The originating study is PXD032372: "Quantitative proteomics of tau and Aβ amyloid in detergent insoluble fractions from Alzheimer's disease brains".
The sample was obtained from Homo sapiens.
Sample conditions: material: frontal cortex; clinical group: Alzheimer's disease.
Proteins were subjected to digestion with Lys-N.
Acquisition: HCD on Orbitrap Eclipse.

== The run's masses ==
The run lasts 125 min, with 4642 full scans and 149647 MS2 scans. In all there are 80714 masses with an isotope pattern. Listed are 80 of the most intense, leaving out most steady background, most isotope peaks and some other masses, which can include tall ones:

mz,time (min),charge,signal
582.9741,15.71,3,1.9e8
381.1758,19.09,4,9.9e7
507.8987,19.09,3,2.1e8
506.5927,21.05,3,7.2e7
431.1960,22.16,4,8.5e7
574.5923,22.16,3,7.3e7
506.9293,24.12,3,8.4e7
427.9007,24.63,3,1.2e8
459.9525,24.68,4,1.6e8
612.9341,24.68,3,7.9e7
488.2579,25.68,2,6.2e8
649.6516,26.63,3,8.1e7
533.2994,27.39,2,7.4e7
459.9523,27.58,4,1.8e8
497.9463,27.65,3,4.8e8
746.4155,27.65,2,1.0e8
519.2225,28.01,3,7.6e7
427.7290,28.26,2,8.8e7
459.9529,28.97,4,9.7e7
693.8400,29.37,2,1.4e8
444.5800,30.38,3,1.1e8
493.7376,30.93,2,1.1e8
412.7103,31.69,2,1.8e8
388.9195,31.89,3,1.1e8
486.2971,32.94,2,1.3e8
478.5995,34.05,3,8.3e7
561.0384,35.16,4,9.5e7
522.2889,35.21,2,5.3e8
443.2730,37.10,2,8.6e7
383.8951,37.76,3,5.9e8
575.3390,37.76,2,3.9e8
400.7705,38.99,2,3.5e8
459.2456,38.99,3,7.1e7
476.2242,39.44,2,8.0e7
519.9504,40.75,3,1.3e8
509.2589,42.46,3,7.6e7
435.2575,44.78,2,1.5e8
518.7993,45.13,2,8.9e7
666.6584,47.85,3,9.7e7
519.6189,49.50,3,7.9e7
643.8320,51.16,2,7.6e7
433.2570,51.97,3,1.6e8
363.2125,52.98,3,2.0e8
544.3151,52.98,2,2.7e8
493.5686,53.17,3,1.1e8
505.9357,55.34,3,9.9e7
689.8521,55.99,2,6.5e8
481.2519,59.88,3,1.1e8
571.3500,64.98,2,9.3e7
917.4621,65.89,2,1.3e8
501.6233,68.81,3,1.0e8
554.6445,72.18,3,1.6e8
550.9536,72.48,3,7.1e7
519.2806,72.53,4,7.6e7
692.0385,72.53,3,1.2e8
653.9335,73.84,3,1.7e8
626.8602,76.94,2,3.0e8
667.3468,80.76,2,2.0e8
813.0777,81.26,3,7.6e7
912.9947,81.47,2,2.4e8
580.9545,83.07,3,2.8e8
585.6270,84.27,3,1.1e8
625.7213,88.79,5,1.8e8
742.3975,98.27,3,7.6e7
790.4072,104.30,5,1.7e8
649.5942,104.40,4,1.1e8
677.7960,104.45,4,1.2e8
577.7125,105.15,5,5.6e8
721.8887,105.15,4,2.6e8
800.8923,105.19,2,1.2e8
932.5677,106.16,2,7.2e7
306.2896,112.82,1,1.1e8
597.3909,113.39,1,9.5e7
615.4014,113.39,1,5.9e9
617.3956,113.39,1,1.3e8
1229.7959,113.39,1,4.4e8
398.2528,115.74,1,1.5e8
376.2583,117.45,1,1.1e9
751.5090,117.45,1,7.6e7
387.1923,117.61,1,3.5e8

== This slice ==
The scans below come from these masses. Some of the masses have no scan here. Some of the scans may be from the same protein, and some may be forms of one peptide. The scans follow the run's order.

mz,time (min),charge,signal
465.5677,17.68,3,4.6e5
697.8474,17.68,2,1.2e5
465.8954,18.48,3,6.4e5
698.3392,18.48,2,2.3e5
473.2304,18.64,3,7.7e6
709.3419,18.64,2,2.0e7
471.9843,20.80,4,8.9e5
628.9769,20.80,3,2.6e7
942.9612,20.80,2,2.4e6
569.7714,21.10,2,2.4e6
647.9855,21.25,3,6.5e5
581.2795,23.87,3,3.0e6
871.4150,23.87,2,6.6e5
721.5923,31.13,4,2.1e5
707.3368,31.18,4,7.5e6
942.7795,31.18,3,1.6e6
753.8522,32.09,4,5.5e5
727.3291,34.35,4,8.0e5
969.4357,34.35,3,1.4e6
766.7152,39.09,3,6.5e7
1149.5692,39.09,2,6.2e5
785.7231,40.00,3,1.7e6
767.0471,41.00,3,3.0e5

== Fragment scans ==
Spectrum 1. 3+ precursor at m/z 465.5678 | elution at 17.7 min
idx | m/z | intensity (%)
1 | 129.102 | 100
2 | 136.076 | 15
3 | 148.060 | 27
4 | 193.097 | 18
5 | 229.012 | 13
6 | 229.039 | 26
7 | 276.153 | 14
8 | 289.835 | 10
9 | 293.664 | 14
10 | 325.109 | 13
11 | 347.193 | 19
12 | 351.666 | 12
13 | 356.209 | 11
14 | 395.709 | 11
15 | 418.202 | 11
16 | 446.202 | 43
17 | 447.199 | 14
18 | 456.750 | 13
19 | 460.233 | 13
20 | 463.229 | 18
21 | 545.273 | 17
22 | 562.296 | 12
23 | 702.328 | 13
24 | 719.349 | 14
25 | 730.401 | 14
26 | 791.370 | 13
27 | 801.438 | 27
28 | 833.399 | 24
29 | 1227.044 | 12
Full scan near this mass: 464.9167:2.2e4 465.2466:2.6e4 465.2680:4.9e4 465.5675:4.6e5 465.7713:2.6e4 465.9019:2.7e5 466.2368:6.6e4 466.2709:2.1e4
Proposed peptide: KGYNVNDEKAKE
Assignment confidence: confident, 99%
Other contenders: none
Assignments:
- y1, 148.060
- y2, 276.153
- y3, 347.193
- y6, 719.349
- y7, 833.399
- b4, 463.229
- b5, 562.296
- b7, 791.370
- y5-H2O^2+, 293.664
- y6-NH3, 702.328
- y6-NH3^2+, 351.666
- b4-NH3, 446.202
- b5-NH3, 545.273
- Imm-Y, 136.076

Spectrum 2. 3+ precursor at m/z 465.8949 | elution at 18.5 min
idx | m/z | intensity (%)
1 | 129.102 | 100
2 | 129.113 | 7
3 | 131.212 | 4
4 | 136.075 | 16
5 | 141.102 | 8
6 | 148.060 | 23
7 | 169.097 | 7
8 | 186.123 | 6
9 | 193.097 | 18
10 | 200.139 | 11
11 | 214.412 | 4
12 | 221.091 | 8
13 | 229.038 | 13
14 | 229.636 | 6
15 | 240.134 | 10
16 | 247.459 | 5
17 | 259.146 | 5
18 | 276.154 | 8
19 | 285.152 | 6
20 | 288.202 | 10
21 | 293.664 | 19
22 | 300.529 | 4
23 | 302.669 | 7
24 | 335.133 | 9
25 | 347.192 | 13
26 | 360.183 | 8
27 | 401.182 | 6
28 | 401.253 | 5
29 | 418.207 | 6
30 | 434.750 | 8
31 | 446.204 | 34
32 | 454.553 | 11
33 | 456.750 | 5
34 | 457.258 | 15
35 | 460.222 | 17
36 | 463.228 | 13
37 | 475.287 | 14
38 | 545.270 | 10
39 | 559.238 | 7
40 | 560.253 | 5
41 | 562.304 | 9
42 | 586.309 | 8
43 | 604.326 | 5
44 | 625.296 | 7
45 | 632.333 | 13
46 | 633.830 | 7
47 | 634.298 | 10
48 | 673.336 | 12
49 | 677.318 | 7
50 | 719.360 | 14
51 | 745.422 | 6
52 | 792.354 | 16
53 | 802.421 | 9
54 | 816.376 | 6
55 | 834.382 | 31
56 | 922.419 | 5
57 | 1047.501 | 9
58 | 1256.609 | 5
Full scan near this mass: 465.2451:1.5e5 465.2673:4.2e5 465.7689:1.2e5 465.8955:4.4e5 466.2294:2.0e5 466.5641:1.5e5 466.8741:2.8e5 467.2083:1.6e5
Relative to scan 1, this peptide measures about 0.98 Da heavier. The peaks in common include that scan's b4, b5, y1, y2, y3 and y6. Moved by the same mass: that scan's b7 to 792.354, y7 to 834.382.
Proposed peptide: KGYNVN[Deamidated]DEKAKE
Assignment confidence: confident, 99%
Other contenders: none
Assignments:
- y1, 148.060
- y2, 276.154
- y3, 347.192
- y4, 475.287
- y5, 604.326
- y5^2+, 302.669
- y6, 719.360
- y6^2+, 360.183
- y7, 834.382
- y9, 1047.501
- y11^2+, 634.298
- b2, 186.123
- b4, 463.228
- b5, 562.304
- b6, 677.318
- b7, 792.354
- y4-NH3^2+, 229.636
- y5-H2O, 586.309
- y5-H2O^2+, 293.664
- y7-H2O, 816.376
- y11-H2O^2+, 625.296
- b2-NH3, 169.097
- b4-NH3, 446.204
- b5-NH3, 545.270
- prec-NH3^3+, 460.222
- GY-CO internal, 193.097
- KA internal, 200.139
- GY internal, 221.091
- GYN internal, 335.133
- Imm-Y, 136.075

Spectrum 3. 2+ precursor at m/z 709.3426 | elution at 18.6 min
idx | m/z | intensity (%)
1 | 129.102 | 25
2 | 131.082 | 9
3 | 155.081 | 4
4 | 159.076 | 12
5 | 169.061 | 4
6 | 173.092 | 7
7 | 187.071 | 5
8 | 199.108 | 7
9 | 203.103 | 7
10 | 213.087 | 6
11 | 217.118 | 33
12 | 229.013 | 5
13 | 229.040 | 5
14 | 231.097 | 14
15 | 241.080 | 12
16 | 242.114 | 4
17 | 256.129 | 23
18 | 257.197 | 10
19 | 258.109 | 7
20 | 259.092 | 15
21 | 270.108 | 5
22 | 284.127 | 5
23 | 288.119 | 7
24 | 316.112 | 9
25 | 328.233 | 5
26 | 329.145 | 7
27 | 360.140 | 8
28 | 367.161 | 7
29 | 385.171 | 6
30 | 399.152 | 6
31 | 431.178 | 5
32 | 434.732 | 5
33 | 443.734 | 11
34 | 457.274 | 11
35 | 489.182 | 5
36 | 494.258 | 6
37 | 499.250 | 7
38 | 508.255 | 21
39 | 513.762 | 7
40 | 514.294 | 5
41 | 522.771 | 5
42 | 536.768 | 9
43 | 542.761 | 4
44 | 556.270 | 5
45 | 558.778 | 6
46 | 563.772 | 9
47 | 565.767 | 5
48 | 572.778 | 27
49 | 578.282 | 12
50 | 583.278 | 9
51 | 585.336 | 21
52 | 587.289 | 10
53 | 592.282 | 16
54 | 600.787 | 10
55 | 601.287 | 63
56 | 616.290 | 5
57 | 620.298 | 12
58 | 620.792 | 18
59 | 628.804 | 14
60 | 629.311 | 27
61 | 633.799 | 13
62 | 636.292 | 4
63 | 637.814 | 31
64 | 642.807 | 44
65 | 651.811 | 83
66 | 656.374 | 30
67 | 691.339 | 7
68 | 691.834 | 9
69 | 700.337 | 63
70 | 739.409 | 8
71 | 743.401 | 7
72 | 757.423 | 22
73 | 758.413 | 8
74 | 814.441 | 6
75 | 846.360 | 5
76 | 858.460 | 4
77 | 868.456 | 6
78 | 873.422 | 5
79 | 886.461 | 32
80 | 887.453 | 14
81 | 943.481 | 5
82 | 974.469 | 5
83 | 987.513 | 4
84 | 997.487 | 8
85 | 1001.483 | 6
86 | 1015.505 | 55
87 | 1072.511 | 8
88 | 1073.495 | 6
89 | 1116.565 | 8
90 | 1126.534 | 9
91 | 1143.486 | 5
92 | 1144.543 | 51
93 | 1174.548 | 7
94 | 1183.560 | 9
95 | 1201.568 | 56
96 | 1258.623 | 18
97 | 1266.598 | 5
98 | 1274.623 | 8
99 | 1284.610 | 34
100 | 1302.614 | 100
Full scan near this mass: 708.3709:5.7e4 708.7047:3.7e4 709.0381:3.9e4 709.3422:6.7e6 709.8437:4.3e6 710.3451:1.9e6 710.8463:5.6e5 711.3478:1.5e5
Proposed peptide: KKAEGAATEEEGTP
Assignment confidence: confident, 99%
Other contenders: none
Assignments:
- y2, 217.118
- b2, 257.197
- b3, 328.233
- b4, 457.274
- b5, 514.294
- b6, 585.336
- b7, 656.374
- b8, 757.423
- b9, 886.461
- b9^2+, 443.734
- b10, 1015.505
- b10^2+, 508.255
- b11, 1144.543
- b11^2+, 572.778
- b12, 1201.568
- b12^2+, 601.287
- b13, 1302.614
- b13^2+, 651.811
- y2-H2O, 199.108
- y3-H2O, 256.129
- y4-H2O, 385.171
- y12-H2O, 1143.486
- y13-H2O^2+, 636.292
- b8-H2O, 739.409
- b9-H2O, 868.456
- b9-H2O^2+, 434.732
- b10-H2O, 997.487
- b10-H2O^2+, 499.250
- b11-H2O, 1126.534
- b11-H2O^2+, 563.772
- b12-H2O, 1183.560
- b12-H2O^2+, 592.282
- b13-H2O, 1284.610
- b13-H2O^2+, 642.807
- a10, 987.513
- a13, 1274.623
- prec-H2O^2+, 700.337
- GT-CO internal, 131.082
- AT-H2O internal, 155.081
- GT internal, 159.076
- EG-H2O internal, 169.061
- AT internal, 173.092
- EG internal, 187.071
- TE-CO internal, 203.103
- TE-H2O internal, 213.087
- TE internal, 231.097
- EE-H2O internal, 241.080
- AEG internal, 258.109
- EE internal, 259.092
- EGT-H2O internal, 270.108
- EGT internal, 288.119
- EEG internal, 316.112
- AEGA internal, 329.145
- TEE internal, 360.140
- ATEE internal, 431.178
- TEEE internal, 489.182

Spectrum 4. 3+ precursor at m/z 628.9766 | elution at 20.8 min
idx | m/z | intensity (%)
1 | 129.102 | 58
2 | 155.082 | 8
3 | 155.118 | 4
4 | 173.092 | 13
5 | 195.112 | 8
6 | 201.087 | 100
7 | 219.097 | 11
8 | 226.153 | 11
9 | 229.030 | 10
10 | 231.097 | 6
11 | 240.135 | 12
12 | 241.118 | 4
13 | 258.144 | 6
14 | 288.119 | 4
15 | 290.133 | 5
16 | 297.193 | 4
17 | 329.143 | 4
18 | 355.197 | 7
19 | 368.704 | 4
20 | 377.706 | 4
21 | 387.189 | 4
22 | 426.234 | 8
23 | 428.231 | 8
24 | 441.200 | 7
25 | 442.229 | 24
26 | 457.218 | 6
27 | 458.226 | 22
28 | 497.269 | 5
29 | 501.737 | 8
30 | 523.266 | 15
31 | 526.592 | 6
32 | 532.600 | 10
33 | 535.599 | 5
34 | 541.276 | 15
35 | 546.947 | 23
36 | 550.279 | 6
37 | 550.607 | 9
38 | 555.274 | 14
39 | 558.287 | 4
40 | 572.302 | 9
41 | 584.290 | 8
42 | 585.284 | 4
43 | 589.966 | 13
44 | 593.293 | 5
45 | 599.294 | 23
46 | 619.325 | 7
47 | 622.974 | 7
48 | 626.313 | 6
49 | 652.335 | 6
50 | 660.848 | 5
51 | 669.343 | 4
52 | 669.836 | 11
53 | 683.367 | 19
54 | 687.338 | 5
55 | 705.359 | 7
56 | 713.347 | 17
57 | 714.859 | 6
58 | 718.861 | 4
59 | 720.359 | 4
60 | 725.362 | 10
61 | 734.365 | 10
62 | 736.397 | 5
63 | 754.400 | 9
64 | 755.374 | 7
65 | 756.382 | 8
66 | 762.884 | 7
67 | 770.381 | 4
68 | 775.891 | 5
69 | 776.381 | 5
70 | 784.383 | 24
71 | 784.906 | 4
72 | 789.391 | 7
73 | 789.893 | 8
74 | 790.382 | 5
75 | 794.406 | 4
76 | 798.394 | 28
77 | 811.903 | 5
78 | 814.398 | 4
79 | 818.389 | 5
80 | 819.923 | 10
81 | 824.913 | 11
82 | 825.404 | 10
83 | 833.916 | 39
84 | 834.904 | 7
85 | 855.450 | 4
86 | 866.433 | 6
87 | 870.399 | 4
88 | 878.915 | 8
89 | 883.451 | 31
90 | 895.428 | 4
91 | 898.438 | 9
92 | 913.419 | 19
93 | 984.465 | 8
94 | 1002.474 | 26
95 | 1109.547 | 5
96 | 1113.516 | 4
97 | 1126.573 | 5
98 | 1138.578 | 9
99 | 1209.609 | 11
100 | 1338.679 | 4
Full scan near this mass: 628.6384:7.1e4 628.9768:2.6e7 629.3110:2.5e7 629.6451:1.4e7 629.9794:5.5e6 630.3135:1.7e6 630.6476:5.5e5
Proposed peptide: KEEAPKAEPEKTEGAAEA
Assignment confidence: confident, 99%
Other contenders: none
Assignments:
- y2, 219.097
- y3, 290.133
- y8, 776.381
- y10, 1002.474
- y10^2+, 501.737
- y16^2+, 814.398
- y17^2+, 878.915
- b2, 258.144
- b3, 387.189
- b4, 458.226
- b5, 555.274
- b6, 683.367
- b7, 754.400
- b7^2+, 377.706
- b8, 883.451
- b8^2+, 442.229
- b10, 1109.547
- b11^2+, 619.325
- b12, 1338.679
- b12^2+, 669.836
- b13^2+, 734.365
- b14^2+, 762.884
- b15^2+, 798.394
- b16^2+, 833.916
- b17^2+, 898.438
- y2-H2O, 201.087
- y10-H2O, 984.465
- y11-H2O, 1113.516
- y14-H2O^2+, 705.359
- y17-NH3^2+, 870.399
- b2-H2O, 240.135
- b2-NH3, 241.118
- b4-NH3, 441.200
- b7-H2O, 736.397
- b7-H2O^2+, 368.704
- b8-NH3, 866.433
- b12-H2O^2+, 660.848
- b13-H2O^2+, 725.362
- b15-H2O^2+, 789.391
- b15-NH3^2+, 789.893
- b16-H2O^2+, 824.913
- b16-NH3^2+, 825.404
- a8, 855.450
- prec-H2O^3+, 622.974
- PK internal, 226.153
- TE internal, 231.097
- TEG internal, 288.119
- APK internal, 297.193
- EGAA internal, 329.143
- PEK internal, 355.197
- EAPK internal, 426.234
- PEKTE internal, 585.284

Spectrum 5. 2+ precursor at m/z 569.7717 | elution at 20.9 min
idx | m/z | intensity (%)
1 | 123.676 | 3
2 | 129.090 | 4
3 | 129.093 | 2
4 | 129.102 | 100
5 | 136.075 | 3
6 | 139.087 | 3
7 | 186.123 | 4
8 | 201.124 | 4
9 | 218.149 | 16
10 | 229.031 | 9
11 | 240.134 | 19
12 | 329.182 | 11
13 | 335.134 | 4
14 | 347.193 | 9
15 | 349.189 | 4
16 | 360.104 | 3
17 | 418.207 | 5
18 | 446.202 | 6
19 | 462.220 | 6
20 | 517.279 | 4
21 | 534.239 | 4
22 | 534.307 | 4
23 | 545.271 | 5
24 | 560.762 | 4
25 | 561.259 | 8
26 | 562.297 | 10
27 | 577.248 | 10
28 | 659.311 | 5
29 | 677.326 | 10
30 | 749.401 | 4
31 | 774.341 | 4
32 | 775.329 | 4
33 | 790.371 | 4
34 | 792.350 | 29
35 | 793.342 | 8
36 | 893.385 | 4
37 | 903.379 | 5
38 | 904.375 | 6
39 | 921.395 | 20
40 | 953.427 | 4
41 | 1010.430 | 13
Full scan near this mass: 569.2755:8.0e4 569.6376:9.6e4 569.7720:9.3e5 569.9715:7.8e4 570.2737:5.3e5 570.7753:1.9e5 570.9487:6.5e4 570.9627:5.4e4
Relative to scan 2, the neutral mass is about 257.13 Da lighter. The peaks in common include scan 2's b2, b5, b6 and b7. Moved by the same mass: that scan's y4 to 218.149 (y2 here), y5 to 347.193 (y3 here), y6 to 462.220 (y4 here), y7 to 577.248 (y5 here), y9 to 790.371 (y7 here).
Proposed peptide: KGYNVN[Deamidated]DEKA
Assignment confidence: confident, 99%
Other contenders: none
Assignments:
- y2, 218.149
- y3, 347.193
- y4, 462.220
- y5, 577.248
- y7, 790.371
- y8, 953.427
- y9, 1010.430
- b2, 186.123
- b3, 349.189
- b5, 562.297
- b6, 677.326
- b7, 792.350
- b8, 921.395
- y2-NH3, 201.124
- y3-H2O, 329.182
- b4-NH3, 446.202
- b5-NH3, 545.271
- b6-H2O, 659.311
- b7-H2O, 774.341
- b7-NH3, 775.329
- b8-H2O, 903.379
- b8-NH3, 904.375
- a5, 534.307
- prec-H2O^2+, 560.762
- prec-NH3^2+, 561.259
- GYN internal, 335.134
- N[Deamidated]DE internal, 360.104
- Imm-Y, 136.075

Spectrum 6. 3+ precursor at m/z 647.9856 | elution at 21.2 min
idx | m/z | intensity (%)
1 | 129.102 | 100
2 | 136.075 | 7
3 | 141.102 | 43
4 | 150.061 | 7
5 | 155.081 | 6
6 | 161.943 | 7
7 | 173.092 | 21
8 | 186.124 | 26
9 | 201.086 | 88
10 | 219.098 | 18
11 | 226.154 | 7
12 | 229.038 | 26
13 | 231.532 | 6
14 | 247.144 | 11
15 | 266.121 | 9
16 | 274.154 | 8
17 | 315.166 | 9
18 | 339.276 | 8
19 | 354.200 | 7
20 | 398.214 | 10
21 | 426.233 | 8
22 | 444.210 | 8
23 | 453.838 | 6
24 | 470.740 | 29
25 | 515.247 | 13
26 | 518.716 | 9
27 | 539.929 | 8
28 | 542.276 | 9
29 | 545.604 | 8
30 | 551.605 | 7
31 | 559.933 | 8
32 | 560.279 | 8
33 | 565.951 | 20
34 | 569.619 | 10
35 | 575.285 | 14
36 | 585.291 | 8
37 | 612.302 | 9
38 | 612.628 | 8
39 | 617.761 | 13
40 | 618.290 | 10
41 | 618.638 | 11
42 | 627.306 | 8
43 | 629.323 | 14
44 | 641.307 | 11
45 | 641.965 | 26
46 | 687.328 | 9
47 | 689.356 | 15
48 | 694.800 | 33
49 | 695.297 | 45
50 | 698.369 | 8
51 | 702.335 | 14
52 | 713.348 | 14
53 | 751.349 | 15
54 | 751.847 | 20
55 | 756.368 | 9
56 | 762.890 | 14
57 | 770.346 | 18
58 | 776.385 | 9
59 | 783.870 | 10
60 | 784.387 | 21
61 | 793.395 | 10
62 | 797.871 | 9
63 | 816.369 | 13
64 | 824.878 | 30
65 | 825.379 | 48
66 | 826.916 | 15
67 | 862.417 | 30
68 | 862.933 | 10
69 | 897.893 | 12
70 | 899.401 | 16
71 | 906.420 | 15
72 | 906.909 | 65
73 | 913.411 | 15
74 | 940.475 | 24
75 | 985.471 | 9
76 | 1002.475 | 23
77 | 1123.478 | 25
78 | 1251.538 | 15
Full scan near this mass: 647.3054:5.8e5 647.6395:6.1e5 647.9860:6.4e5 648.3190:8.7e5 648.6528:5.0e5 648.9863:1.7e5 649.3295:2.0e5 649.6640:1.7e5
Proposed peptide: KE[Carbamidomethyl]EAPKAEPEKTEGAAEA
Assignment confidence: doubtful, 35%
Other contenders: [Carbamidomethyl]-KEEAPKAEPEKTEGAAEA (doubtful, 20%); K[Carbamidomethyl]EEAPKAEPEKTEGAAEA (doubtful, 15%); another sequence or form (doubtful, 30%)
These differ only in where the modification sits.
Assignments for the first candidate:
- y2, 219.098
- y8, 776.385
- y10, 1002.475
- b2, 315.166
- b3, 444.210
- b4, 515.247
- b5, 612.302
- b8, 940.475
- b8^2+, 470.740
- b12^2+, 698.369
- b13^2+, 762.890
- b15^2+, 826.916
- b16^2+, 862.417
- y2-H2O, 201.086
- b10-NH3^2+, 575.285
- b12-H2O^2+, 689.356
- EAPK internal, 426.233
- PEKTE internal, 585.291

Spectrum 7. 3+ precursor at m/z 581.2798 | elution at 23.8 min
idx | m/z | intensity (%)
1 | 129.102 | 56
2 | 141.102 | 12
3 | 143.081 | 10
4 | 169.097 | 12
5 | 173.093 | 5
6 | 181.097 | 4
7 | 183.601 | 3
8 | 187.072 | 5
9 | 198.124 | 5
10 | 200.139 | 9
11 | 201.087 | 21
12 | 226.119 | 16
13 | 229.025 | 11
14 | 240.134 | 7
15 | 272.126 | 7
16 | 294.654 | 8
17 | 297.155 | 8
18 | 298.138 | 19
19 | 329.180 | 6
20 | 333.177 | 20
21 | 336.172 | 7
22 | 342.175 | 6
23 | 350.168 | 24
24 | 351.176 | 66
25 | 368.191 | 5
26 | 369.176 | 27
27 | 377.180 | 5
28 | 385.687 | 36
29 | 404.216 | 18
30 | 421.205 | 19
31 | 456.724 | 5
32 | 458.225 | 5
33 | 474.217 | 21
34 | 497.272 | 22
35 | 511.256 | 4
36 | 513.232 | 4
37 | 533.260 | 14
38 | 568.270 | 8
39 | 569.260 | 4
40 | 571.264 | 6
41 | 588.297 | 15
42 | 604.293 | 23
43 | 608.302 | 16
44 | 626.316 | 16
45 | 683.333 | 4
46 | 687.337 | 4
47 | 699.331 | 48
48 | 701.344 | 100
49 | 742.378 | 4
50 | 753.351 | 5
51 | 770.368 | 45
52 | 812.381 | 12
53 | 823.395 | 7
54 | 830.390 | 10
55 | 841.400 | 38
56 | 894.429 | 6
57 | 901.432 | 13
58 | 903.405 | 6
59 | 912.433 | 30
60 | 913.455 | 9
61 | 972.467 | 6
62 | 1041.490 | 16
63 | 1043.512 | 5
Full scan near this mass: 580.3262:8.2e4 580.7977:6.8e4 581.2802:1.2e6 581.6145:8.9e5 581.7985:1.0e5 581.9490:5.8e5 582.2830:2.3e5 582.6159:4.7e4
Proposed peptide: KESEPQAAAEPAEAKEG
Assignment confidence: confident, 99%
Other contenders: none
Assignments:
- y3, 333.177
- y4, 404.216
- y5, 533.260
- y6, 604.293
- y7, 701.344
- y7^2+, 351.176
- y8, 830.390
- y9, 901.432
- y10, 972.467
- y11, 1043.512
- b3^2+, 173.093
- b4, 474.217
- b5, 571.264
- b6, 699.331
- b6^2+, 350.168
- b7, 770.368
- b7^2+, 385.687
- b8, 841.400
- b8^2+, 421.205
- b9, 912.433
- b9^2+, 456.724
- b10, 1041.490
- y2-H2O, 187.072
- y7-H2O, 683.333
- y7-H2O^2+, 342.175
- y8-H2O, 812.381
- b2-H2O, 240.134
- b7-NH3, 753.351
- b7-NH3^2+, 377.180
- b8-H2O, 823.395
- b9-H2O, 894.429
- PA-CO internal, 141.102
- AA internal, 143.081
- PA internal, 169.097
- PQ-CO internal, 198.124
- AK internal, 200.139
- AE internal, 201.087
- PQ internal, 226.119
- AAE internal, 272.126
- PQA internal, 297.155
- AEP internal, 298.138
- EAK internal, 329.180
- PQAA internal, 368.191
- AAEP internal, 369.176
- EAKE internal, 458.225
- PAEAK internal, 497.272
- PQAAAE internal, 568.270
- PAEAKE internal, 626.316

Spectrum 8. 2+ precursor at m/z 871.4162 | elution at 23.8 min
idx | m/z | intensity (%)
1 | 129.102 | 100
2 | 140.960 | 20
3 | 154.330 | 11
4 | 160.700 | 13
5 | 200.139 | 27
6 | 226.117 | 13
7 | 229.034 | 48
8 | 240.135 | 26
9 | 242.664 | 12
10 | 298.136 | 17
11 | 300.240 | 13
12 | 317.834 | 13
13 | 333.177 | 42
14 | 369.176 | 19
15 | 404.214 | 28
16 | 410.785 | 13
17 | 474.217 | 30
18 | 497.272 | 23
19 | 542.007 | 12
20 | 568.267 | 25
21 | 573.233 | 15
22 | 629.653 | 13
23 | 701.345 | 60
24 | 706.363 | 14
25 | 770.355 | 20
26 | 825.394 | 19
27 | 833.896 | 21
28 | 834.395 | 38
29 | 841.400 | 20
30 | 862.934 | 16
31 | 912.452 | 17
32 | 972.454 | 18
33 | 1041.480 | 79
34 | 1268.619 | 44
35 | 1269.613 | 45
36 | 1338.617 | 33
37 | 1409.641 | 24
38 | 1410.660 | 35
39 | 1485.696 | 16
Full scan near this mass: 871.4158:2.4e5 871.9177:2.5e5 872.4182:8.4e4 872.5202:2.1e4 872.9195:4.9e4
The same neutral mass as scan 7, at another charge and at about the same time. The peaks in common include that scan's b7, b8, b9, b10, y3, y4, y7 and y10.
Proposed peptide: KESEPQAAAEPAEAKEG
Assignment confidence: confident, 99%
Other contenders: none
Assignments:
- y3, 333.177
- y4, 404.214
- y7, 701.345
- y10, 972.454
- y13, 1268.619
- b4, 474.217
- b7, 770.355
- b8, 841.400
- b9, 912.452
- b10, 1041.480
- b13, 1338.617
- b14, 1409.641
- b16^2+, 833.896
- b2-H2O, 240.135
- b16-NH3^2+, 825.394
- AK internal, 200.139
- PQ internal, 226.117
- AEP internal, 298.136
- AAEP internal, 369.176
- PAEAK internal, 497.272
- PQAAAE internal, 568.267
- b16^2+ iso1, 834.395
- y13 iso1, 1269.613

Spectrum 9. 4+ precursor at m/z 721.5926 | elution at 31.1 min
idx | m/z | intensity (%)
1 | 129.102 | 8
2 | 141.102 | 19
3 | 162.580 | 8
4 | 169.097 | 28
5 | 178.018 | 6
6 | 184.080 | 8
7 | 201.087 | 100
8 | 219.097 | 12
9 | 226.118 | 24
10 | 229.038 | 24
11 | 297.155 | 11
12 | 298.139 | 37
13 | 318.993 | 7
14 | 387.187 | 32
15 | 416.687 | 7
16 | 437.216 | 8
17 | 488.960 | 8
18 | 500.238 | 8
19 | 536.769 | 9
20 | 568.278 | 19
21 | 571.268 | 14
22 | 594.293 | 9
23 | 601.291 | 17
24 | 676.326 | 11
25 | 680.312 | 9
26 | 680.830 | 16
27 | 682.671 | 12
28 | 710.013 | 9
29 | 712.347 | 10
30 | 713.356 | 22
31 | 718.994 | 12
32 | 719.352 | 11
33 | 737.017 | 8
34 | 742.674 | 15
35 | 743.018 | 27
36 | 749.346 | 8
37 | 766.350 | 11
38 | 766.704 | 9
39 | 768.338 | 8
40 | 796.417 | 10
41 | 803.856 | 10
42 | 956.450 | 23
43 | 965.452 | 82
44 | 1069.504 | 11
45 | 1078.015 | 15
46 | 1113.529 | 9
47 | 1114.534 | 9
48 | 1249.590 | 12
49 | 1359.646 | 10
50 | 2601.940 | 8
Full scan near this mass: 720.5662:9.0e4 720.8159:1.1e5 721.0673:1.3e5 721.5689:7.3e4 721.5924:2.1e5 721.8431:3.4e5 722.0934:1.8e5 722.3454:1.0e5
Proposed peptide: KK[Carbamidomethyl]AEGAATEEEGTPKESEPQAAAEPAEA
Assignment confidence: doubtful, 10%
Other contenders: KKAE[Carbamidomethyl]GAATEEEGTPKESEPQAAAEPAEA (doubtful, 10%); KKAEGAATEE[Carbamidomethyl]EGTPKESEPQAAAEPAEA (doubtful, 5%); KKAEGAATE[Carbamidomethyl]EEGTPKESEPQAAAEPAEA (doubtful, 5%); another sequence or form (leaning, 70%)
These differ only in where the modification sits.
Assignments for the first candidate:
- y2, 219.097
- y4, 387.187
- b10^2+, 536.769
- b11^2+, 601.291
- b13, 1359.646
- b13^2+, 680.312
- b18^2+, 965.452
- b19^3+, 676.326
- b20^2+, 1078.015
- b21^2+, 1113.529
- y2-H2O, 201.087
- b18-H2O^2+, 956.450
- b20-NH3^2+, 1069.504
- PA-CO internal, 141.102
- PA internal, 169.097
- PQ internal, 226.118
- PQA internal, 297.155
- AEP internal, 298.139
- PQAAAE internal, 568.278

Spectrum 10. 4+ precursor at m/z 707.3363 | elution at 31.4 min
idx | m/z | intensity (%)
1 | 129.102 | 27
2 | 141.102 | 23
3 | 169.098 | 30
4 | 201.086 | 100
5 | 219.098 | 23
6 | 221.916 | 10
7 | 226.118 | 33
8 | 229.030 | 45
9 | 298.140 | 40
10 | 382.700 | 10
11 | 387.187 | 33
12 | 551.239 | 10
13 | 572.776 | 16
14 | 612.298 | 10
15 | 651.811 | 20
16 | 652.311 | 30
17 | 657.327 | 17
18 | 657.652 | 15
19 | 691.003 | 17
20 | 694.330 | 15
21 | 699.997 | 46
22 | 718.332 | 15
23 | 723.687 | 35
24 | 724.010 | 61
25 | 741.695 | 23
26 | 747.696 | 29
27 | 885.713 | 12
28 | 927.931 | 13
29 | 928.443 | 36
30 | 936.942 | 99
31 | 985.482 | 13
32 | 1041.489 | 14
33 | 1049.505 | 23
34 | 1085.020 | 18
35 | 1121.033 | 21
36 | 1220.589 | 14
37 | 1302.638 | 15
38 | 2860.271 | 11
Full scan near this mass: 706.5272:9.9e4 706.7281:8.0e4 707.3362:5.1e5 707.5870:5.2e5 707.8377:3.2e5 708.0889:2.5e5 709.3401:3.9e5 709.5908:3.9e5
Relative to scan 3, this peptide measures about 1408.65 Da heavier. Shared peaks include scan 3's b11^2+, b13 and b13^2+.
Proposed peptide: KKAEGAATEEEGTPKESEPQAAAEPAEA
Assignment confidence: fairly confident, 90%
Other contenders: none
Assignments:
- y2, 219.098
- y4, 387.187
- b2^2+, 129.102
- b11^2+, 572.776
- b13, 1302.638
- b13^2+, 651.811
- b18^2+, 936.942
- b19^2+, 985.482
- b19^3+, 657.327
- b20^2+, 1049.505
- b20^3+, 699.997
- b21^2+, 1085.020
- b21^3+, 723.687
- b24^2+, 1220.589
- y2-H2O, 201.086
- b18-H2O^2+, 927.931
- b18-NH3^2+, 928.443
- PA-CO internal, 141.102
- PA internal, 169.098
- PQ internal, 226.118
- AEP internal, 298.140
- b13^2+ iso1, 652.311

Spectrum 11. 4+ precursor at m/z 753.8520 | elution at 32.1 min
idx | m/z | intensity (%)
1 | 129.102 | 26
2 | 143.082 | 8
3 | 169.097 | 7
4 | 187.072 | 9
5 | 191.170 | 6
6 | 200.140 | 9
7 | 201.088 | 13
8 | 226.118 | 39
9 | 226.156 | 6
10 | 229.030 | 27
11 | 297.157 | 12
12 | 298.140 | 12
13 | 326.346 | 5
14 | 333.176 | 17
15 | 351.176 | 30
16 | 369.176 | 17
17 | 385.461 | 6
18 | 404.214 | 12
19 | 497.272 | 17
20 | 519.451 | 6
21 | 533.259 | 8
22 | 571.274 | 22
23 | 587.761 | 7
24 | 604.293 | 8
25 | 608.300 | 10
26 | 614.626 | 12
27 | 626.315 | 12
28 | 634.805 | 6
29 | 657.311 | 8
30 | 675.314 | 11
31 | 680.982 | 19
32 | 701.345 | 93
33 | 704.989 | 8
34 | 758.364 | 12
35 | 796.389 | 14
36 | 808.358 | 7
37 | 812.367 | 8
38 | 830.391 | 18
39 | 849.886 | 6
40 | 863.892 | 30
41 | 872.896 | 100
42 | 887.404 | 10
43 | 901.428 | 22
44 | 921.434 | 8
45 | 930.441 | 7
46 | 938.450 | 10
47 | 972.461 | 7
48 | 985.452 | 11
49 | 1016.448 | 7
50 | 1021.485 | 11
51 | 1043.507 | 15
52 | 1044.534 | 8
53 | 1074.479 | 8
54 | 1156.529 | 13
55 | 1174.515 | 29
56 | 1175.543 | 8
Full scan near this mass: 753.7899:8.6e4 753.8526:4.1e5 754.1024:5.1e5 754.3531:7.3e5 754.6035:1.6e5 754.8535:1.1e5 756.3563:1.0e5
Against scan 8, the neutral mass is about 1270.56 Da heavier. Shared peaks include scan 8's y3, y4, y7 and y10.
Proposed peptide: KAEGAATEEEGTPKESEPQAAAEPAEAKEG
Assignment confidence: confident, 99%
Other contenders: none
Assignments:
- y3, 333.176
- y4, 404.214
- y5, 533.259
- y6, 604.293
- y7, 701.345
- y7^2+, 351.176
- y8, 830.391
- y9, 901.428
- y10, 972.461
- y11, 1043.507
- y13^2+, 634.805
- b2, 200.140
- b8, 758.364
- b9, 887.404
- b10, 1016.448
- b12, 1174.515
- b12^2+, 587.761
- b17^2+, 872.896
- b18^2+, 921.434
- b18^3+, 614.626
- b19^2+, 985.452
- b19^3+, 657.311
- b20^3+, 680.982
- b23^2+, 1156.529
- y2-H2O, 187.072
- y8-H2O, 812.367
- b4-NH3, 369.176
- b17-H2O^2+, 863.892
- AA internal, 143.082
- PA internal, 169.097
- AE internal, 201.088
- PQ internal, 226.118
- PK internal, 226.156
- PQA internal, 297.157
- AEP internal, 298.140
- PAEAK internal, 497.272
- PKESE internal, 571.274
- PAEAKE internal, 626.315

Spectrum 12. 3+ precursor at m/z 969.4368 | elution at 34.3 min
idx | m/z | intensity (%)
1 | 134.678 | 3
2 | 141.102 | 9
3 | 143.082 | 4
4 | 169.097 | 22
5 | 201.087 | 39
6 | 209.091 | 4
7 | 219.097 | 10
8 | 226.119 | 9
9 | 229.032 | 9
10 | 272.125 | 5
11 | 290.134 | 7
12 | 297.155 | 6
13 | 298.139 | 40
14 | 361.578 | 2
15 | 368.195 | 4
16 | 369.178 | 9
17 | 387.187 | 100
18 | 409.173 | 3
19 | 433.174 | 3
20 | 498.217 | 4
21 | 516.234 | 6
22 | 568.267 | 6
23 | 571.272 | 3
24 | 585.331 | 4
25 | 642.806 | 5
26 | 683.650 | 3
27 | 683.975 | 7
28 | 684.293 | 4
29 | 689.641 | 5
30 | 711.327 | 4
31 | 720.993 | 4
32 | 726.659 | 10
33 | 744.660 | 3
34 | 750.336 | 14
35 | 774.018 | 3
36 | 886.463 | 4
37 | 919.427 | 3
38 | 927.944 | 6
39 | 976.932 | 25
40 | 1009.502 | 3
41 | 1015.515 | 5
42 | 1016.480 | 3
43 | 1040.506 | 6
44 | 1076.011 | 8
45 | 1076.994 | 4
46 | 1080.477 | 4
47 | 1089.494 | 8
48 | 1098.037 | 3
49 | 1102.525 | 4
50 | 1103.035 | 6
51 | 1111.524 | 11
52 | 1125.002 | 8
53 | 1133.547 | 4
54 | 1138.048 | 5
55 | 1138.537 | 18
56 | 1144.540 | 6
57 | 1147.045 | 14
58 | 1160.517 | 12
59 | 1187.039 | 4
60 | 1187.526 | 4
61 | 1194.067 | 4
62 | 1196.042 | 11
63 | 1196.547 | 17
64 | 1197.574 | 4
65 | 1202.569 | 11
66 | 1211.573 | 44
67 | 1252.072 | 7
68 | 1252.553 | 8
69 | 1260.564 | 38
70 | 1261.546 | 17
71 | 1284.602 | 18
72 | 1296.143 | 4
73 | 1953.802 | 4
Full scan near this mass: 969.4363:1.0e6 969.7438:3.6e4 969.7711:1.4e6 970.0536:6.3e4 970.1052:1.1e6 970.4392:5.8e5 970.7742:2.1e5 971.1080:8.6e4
Relative to scan 10, the neutral mass is about 79.97 Da heavier. Recurring here: scan 10's y2 and y4. Moved by the same mass, divided by the ion's charge: scan 10's b18^2+ to 976.932, b20^2+ to 1089.494, b21^2+ to 1125.002, b24^2+ to 1260.564.
Proposed peptide: KKAEGAATEEEGT[Phospho]PKESEPQAAAEPAEA
Assignment confidence: fairly confident, 95%
Other contenders: none
Assignments:
- y2, 219.097
- y3, 290.134
- y4, 387.187
- y5, 516.234
- b6, 585.331
- b9, 886.463
- b10, 1015.515
- b11, 1144.540
- b18^2+, 976.932
- b20^2+, 1089.494
- b21^2+, 1125.002
- b22^2+, 1160.517
- b23^2+, 1196.042
- b24^2+, 1260.564
- y2-H2O, 201.087
- y3-H2O, 272.125
- y4-H2O, 369.178
- y5-H2O, 498.217
- y8-H2O, 711.327
- y21-H3PO4^2+, 1076.994
- b13-H3PO4, 1284.602
- b13-H3PO4^2+, 642.806
- b18-H3PO4^2+, 927.944
- b20-H3PO4^2+, 1040.506
- b20-H2O^2+, 1080.477
- b21-H3PO4^2+, 1076.011
- b22-H3PO4^2+, 1111.524
- b23-H3PO4^2+, 1147.045
- b23-H2O^2+, 1187.039
- b23-NH3^2+, 1187.526
- b24-H3PO4^2+, 1211.573
- PA-CO internal, 141.102
- AA internal, 143.082
- PA internal, 169.097
- PQ internal, 226.119
- PQA internal, 297.155
- AEP internal, 298.139
- PQAA internal, 368.195
- PKESE internal, 571.272
- b23^2+ iso1, 1196.547

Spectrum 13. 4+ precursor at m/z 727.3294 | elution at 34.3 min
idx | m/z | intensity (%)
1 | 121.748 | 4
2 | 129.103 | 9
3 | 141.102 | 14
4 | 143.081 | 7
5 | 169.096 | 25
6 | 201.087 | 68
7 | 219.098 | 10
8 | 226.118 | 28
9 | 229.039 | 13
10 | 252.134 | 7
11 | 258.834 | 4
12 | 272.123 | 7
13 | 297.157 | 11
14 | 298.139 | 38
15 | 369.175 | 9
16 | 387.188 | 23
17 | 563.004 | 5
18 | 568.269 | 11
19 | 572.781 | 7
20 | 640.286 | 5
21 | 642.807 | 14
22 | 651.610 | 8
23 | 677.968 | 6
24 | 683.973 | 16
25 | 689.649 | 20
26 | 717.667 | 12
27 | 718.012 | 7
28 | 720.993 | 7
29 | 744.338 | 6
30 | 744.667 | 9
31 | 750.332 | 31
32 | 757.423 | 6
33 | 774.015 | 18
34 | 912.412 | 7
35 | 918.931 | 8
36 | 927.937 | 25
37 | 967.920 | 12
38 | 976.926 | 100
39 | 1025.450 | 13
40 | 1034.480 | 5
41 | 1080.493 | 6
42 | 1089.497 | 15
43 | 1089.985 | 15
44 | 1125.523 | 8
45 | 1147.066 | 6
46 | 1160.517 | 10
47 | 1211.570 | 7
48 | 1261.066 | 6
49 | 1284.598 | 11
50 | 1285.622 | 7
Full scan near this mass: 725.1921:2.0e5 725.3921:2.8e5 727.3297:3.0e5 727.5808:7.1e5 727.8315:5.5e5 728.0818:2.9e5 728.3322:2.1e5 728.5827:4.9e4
The same neutral mass as scan 12, at another charge and at about the same time. The peaks in common include scan 12's b18^2+, b20^2+, b22^2+, y2 and y4.
Proposed peptide: KKAEGAATEEEGT[Phospho]PKESEPQAAAEPAEA
Assignment confidence: fairly confident, 85%
Other contenders: another sequence or form (doubtful, 15%)
Assignments:
- y2, 219.098
- y4, 387.188
- b2^2+, 129.103
- b8, 757.423
- b11^2+, 572.781
- b17^2+, 912.412
- b18^2+, 976.926
- b18^3+, 651.610
- b19^2+, 1025.450
- b19^3+, 683.973
- b20^2+, 1089.497
- b21^3+, 750.332
- b22^2+, 1160.517
- b22^3+, 774.015
- y2-H2O, 201.087
- y3-H2O, 272.123
- y4-H2O, 369.175
- y7-H2O, 640.286
- b13-H3PO4, 1284.598
- b13-H3PO4^2+, 642.807
- b18-H3PO4^2+, 927.937
- b18-H2O^2+, 967.920
- b20-H2O^2+, 1080.493
- b23-H3PO4^2+, 1147.066
- b24-H3PO4^2+, 1211.570
- PA-CO internal, 141.102
- AA internal, 143.081
- PA internal, 169.096
- PQ internal, 226.118
- PQA internal, 297.157
- AEP internal, 298.139
- PQAAAE internal, 568.269

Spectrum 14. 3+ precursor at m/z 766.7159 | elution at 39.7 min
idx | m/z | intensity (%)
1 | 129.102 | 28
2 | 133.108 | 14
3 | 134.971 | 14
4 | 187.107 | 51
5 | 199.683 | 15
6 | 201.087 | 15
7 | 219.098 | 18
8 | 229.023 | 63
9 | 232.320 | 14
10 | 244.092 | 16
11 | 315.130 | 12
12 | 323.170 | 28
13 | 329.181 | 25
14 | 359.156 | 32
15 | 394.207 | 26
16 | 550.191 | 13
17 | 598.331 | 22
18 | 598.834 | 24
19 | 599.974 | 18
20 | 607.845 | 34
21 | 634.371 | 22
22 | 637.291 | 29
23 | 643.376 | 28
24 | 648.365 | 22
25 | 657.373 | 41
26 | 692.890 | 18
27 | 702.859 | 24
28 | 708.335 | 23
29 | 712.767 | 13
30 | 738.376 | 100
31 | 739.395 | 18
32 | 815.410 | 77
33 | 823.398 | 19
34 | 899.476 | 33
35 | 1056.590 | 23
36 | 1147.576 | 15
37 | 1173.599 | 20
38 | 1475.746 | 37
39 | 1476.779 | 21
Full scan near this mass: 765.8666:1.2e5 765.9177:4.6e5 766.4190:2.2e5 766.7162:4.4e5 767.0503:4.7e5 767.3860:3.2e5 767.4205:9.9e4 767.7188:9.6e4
Proposed peptide: KAEPPKAPEQEQAAPGPAAGGEAP
Assignment confidence: fairly confident, 90%
Other contenders: none
Assignments:
- y2, 187.107
- y10, 823.398
- b3, 329.181
- b13^2+, 702.859
- b14, 1475.746
- b14^2+, 738.376
- b16^2+, 815.410
- y9-H2O, 708.335
- GGE internal, 244.092
- AGGE internal, 315.130
- APGP internal, 323.170
- PGPAA internal, 394.207

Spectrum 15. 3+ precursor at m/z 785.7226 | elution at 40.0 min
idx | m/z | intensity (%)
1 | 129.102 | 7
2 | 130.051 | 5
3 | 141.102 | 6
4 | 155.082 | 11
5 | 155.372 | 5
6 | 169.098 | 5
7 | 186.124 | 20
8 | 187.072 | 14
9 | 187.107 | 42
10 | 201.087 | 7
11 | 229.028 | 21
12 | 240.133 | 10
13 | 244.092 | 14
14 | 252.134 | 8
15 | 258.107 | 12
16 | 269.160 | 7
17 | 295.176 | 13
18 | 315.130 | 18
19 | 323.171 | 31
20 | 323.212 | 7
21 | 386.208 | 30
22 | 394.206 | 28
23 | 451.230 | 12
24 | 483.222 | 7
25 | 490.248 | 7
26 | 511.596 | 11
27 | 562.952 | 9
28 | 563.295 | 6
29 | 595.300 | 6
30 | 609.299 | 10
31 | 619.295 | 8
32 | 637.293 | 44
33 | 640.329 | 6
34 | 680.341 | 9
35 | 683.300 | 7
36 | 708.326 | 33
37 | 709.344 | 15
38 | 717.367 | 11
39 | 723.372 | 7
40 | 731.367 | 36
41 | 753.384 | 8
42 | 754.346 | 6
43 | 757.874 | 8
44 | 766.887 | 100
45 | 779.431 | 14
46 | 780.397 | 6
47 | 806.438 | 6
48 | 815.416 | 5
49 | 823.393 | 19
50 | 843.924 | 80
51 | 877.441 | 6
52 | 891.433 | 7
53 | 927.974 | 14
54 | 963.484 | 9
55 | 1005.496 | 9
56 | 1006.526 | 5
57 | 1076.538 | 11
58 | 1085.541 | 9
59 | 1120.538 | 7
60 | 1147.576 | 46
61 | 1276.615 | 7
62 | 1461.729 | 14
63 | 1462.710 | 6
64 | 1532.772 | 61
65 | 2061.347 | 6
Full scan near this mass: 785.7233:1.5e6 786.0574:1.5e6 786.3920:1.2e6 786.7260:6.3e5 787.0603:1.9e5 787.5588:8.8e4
Proposed peptide: K[Carbamidomethyl]AEPPKAPEQEQAAPGPAAGGEAP
Assignment confidence: doubtful, 25%
Other contenders: [Carbamidomethyl]-KAEPPKAPEQEQAAPGPAAGGEAP (doubtful, 10%); another sequence or form (leaning, 65%)
These differ only in where the modification sits.
Assignments for the first candidate:
- y2, 187.107
- y10, 823.393
- y23^2+, 1085.541
- b3, 386.208
- b7, 779.431
- b13, 1461.729
- b13^2+, 731.367
- b14, 1532.772
- b14^2+, 766.887
- b15^2+, 815.416
- b16^2+, 843.924
- b18^2+, 927.974
- b19^2+, 963.484
- b23^2+, 1120.538
- y2-H2O, 169.098
- y6-H2O, 483.222
- y9-H2O, 708.326
- b2-NH3, 240.133
- b14-H2O^2+, 757.874
- PG internal, 155.082
- GE internal, 187.072
- AE internal, 201.087
- GGE internal, 244.092
- PGP internal, 252.134
- EQ internal, 258.107
- AGGE internal, 315.130
- APGP internal, 323.171
- PGPAA internal, 394.206
- PGPAAG internal, 451.230
- PEQEQA internal, 683.300

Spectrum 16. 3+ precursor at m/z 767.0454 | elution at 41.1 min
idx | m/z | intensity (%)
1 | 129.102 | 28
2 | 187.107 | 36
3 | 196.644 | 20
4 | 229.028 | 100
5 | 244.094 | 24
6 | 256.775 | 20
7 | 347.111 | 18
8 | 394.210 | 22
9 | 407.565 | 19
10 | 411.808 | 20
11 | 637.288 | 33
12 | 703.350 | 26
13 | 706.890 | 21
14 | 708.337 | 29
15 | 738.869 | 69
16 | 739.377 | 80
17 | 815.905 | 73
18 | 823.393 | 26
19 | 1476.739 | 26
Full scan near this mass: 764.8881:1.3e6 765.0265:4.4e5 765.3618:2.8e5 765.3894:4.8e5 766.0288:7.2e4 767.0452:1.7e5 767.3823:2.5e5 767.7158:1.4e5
Proposed peptide: KAEPPKAPEQ[Deamidated]EQAAPGPAAGGEAP
Assignment confidence: doubtful, 25%
Other contenders: KAEPPKAPEQEQ[Deamidated]AAPGPAAGGEAP (doubtful, 25%); another sequence or form (tentative, 50%)
These differ only in where the modification sits.
Assignments for the first candidate:
- y2, 187.107
- y10, 823.393
- b13^2+, 703.350
- b14, 1476.739
- b14^2+, 738.869
- b16^2+, 815.905
- GGE internal, 244.094
- PGPAA internal, 394.210
- b14^2+ iso1, 739.377

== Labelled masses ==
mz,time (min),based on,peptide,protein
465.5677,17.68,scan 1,KGYNVNDEKAKE,BASP1
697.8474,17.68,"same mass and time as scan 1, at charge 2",KGYNVNDEKAKE,BASP1
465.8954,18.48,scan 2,KGYNVN[Deamidated]DEKAKE,BASP1
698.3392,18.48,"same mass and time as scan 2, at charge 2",KGYNVN[Deamidated]DEKAKE,BASP1
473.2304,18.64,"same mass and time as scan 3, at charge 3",KKAEGAATEEEGTP,BASP1
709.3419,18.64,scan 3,KKAEGAATEEEGTP,BASP1
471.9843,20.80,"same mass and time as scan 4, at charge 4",KEEAPKAEPEKTEGAAEA,BASP1
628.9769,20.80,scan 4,KEEAPKAEPEKTEGAAEA,BASP1
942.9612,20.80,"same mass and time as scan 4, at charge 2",KEEAPKAEPEKTEGAAEA,BASP1
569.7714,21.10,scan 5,KGYNVN[Deamidated]DEKA,BASP1
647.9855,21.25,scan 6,KE[Carbamidomethyl]EAPKAEPEKTEGAAEA (only a guess),"BASP1, if the peptide is right"
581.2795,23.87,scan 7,KESEPQAAAEPAEAKEG,BASP1
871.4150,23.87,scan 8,KESEPQAAAEPAEAKEG,BASP1
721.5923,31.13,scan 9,KK[Carbamidomethyl]AEGAATEEEGTPKESEPQAAAEPAEA (only a guess),"BASP1, if the peptide is right"
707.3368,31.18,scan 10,KKAEGAATEEEGTPKESEPQAAAEPAEA,BASP1
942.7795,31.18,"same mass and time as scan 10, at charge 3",KKAEGAATEEEGTPKESEPQAAAEPAEA,BASP1
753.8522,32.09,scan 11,KAEGAATEEEGTPKESEPQAAAEPAEAKEG,BASP1
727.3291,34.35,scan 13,KKAEGAATEEEGT[Phospho]PKESEPQAAAEPAEA,BASP1
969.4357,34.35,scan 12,KKAEGAATEEEGT[Phospho]PKESEPQAAAEPAEA,BASP1
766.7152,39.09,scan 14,KAEPPKAPEQEQAAPGPAAGGEAP,BASP1
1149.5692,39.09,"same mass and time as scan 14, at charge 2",KAEPPKAPEQEQAAPGPAAGGEAP,BASP1
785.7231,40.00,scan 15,K[Carbamidomethyl]AEPPKAPEQEQAAPGPAAGGEAP (only a guess),"BASP1, if the peptide is right"
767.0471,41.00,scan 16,KAEPPKAPEQ[Deamidated]EQAAPGPAAGGEAP (only a guess),"BASP1, if the peptide is right"

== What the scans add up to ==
- Scans 1, 2, 3, 4, 5, 7, 8, 10, 11, 12, 13 and 14: 8 peptides of Brain acid soluble protein 1 (BASP1, P80723). These scans cover residues 10-21, 24-54 and 79-120 of its 227 residues. Scans 6, 9, 15 and 16 may belong here too.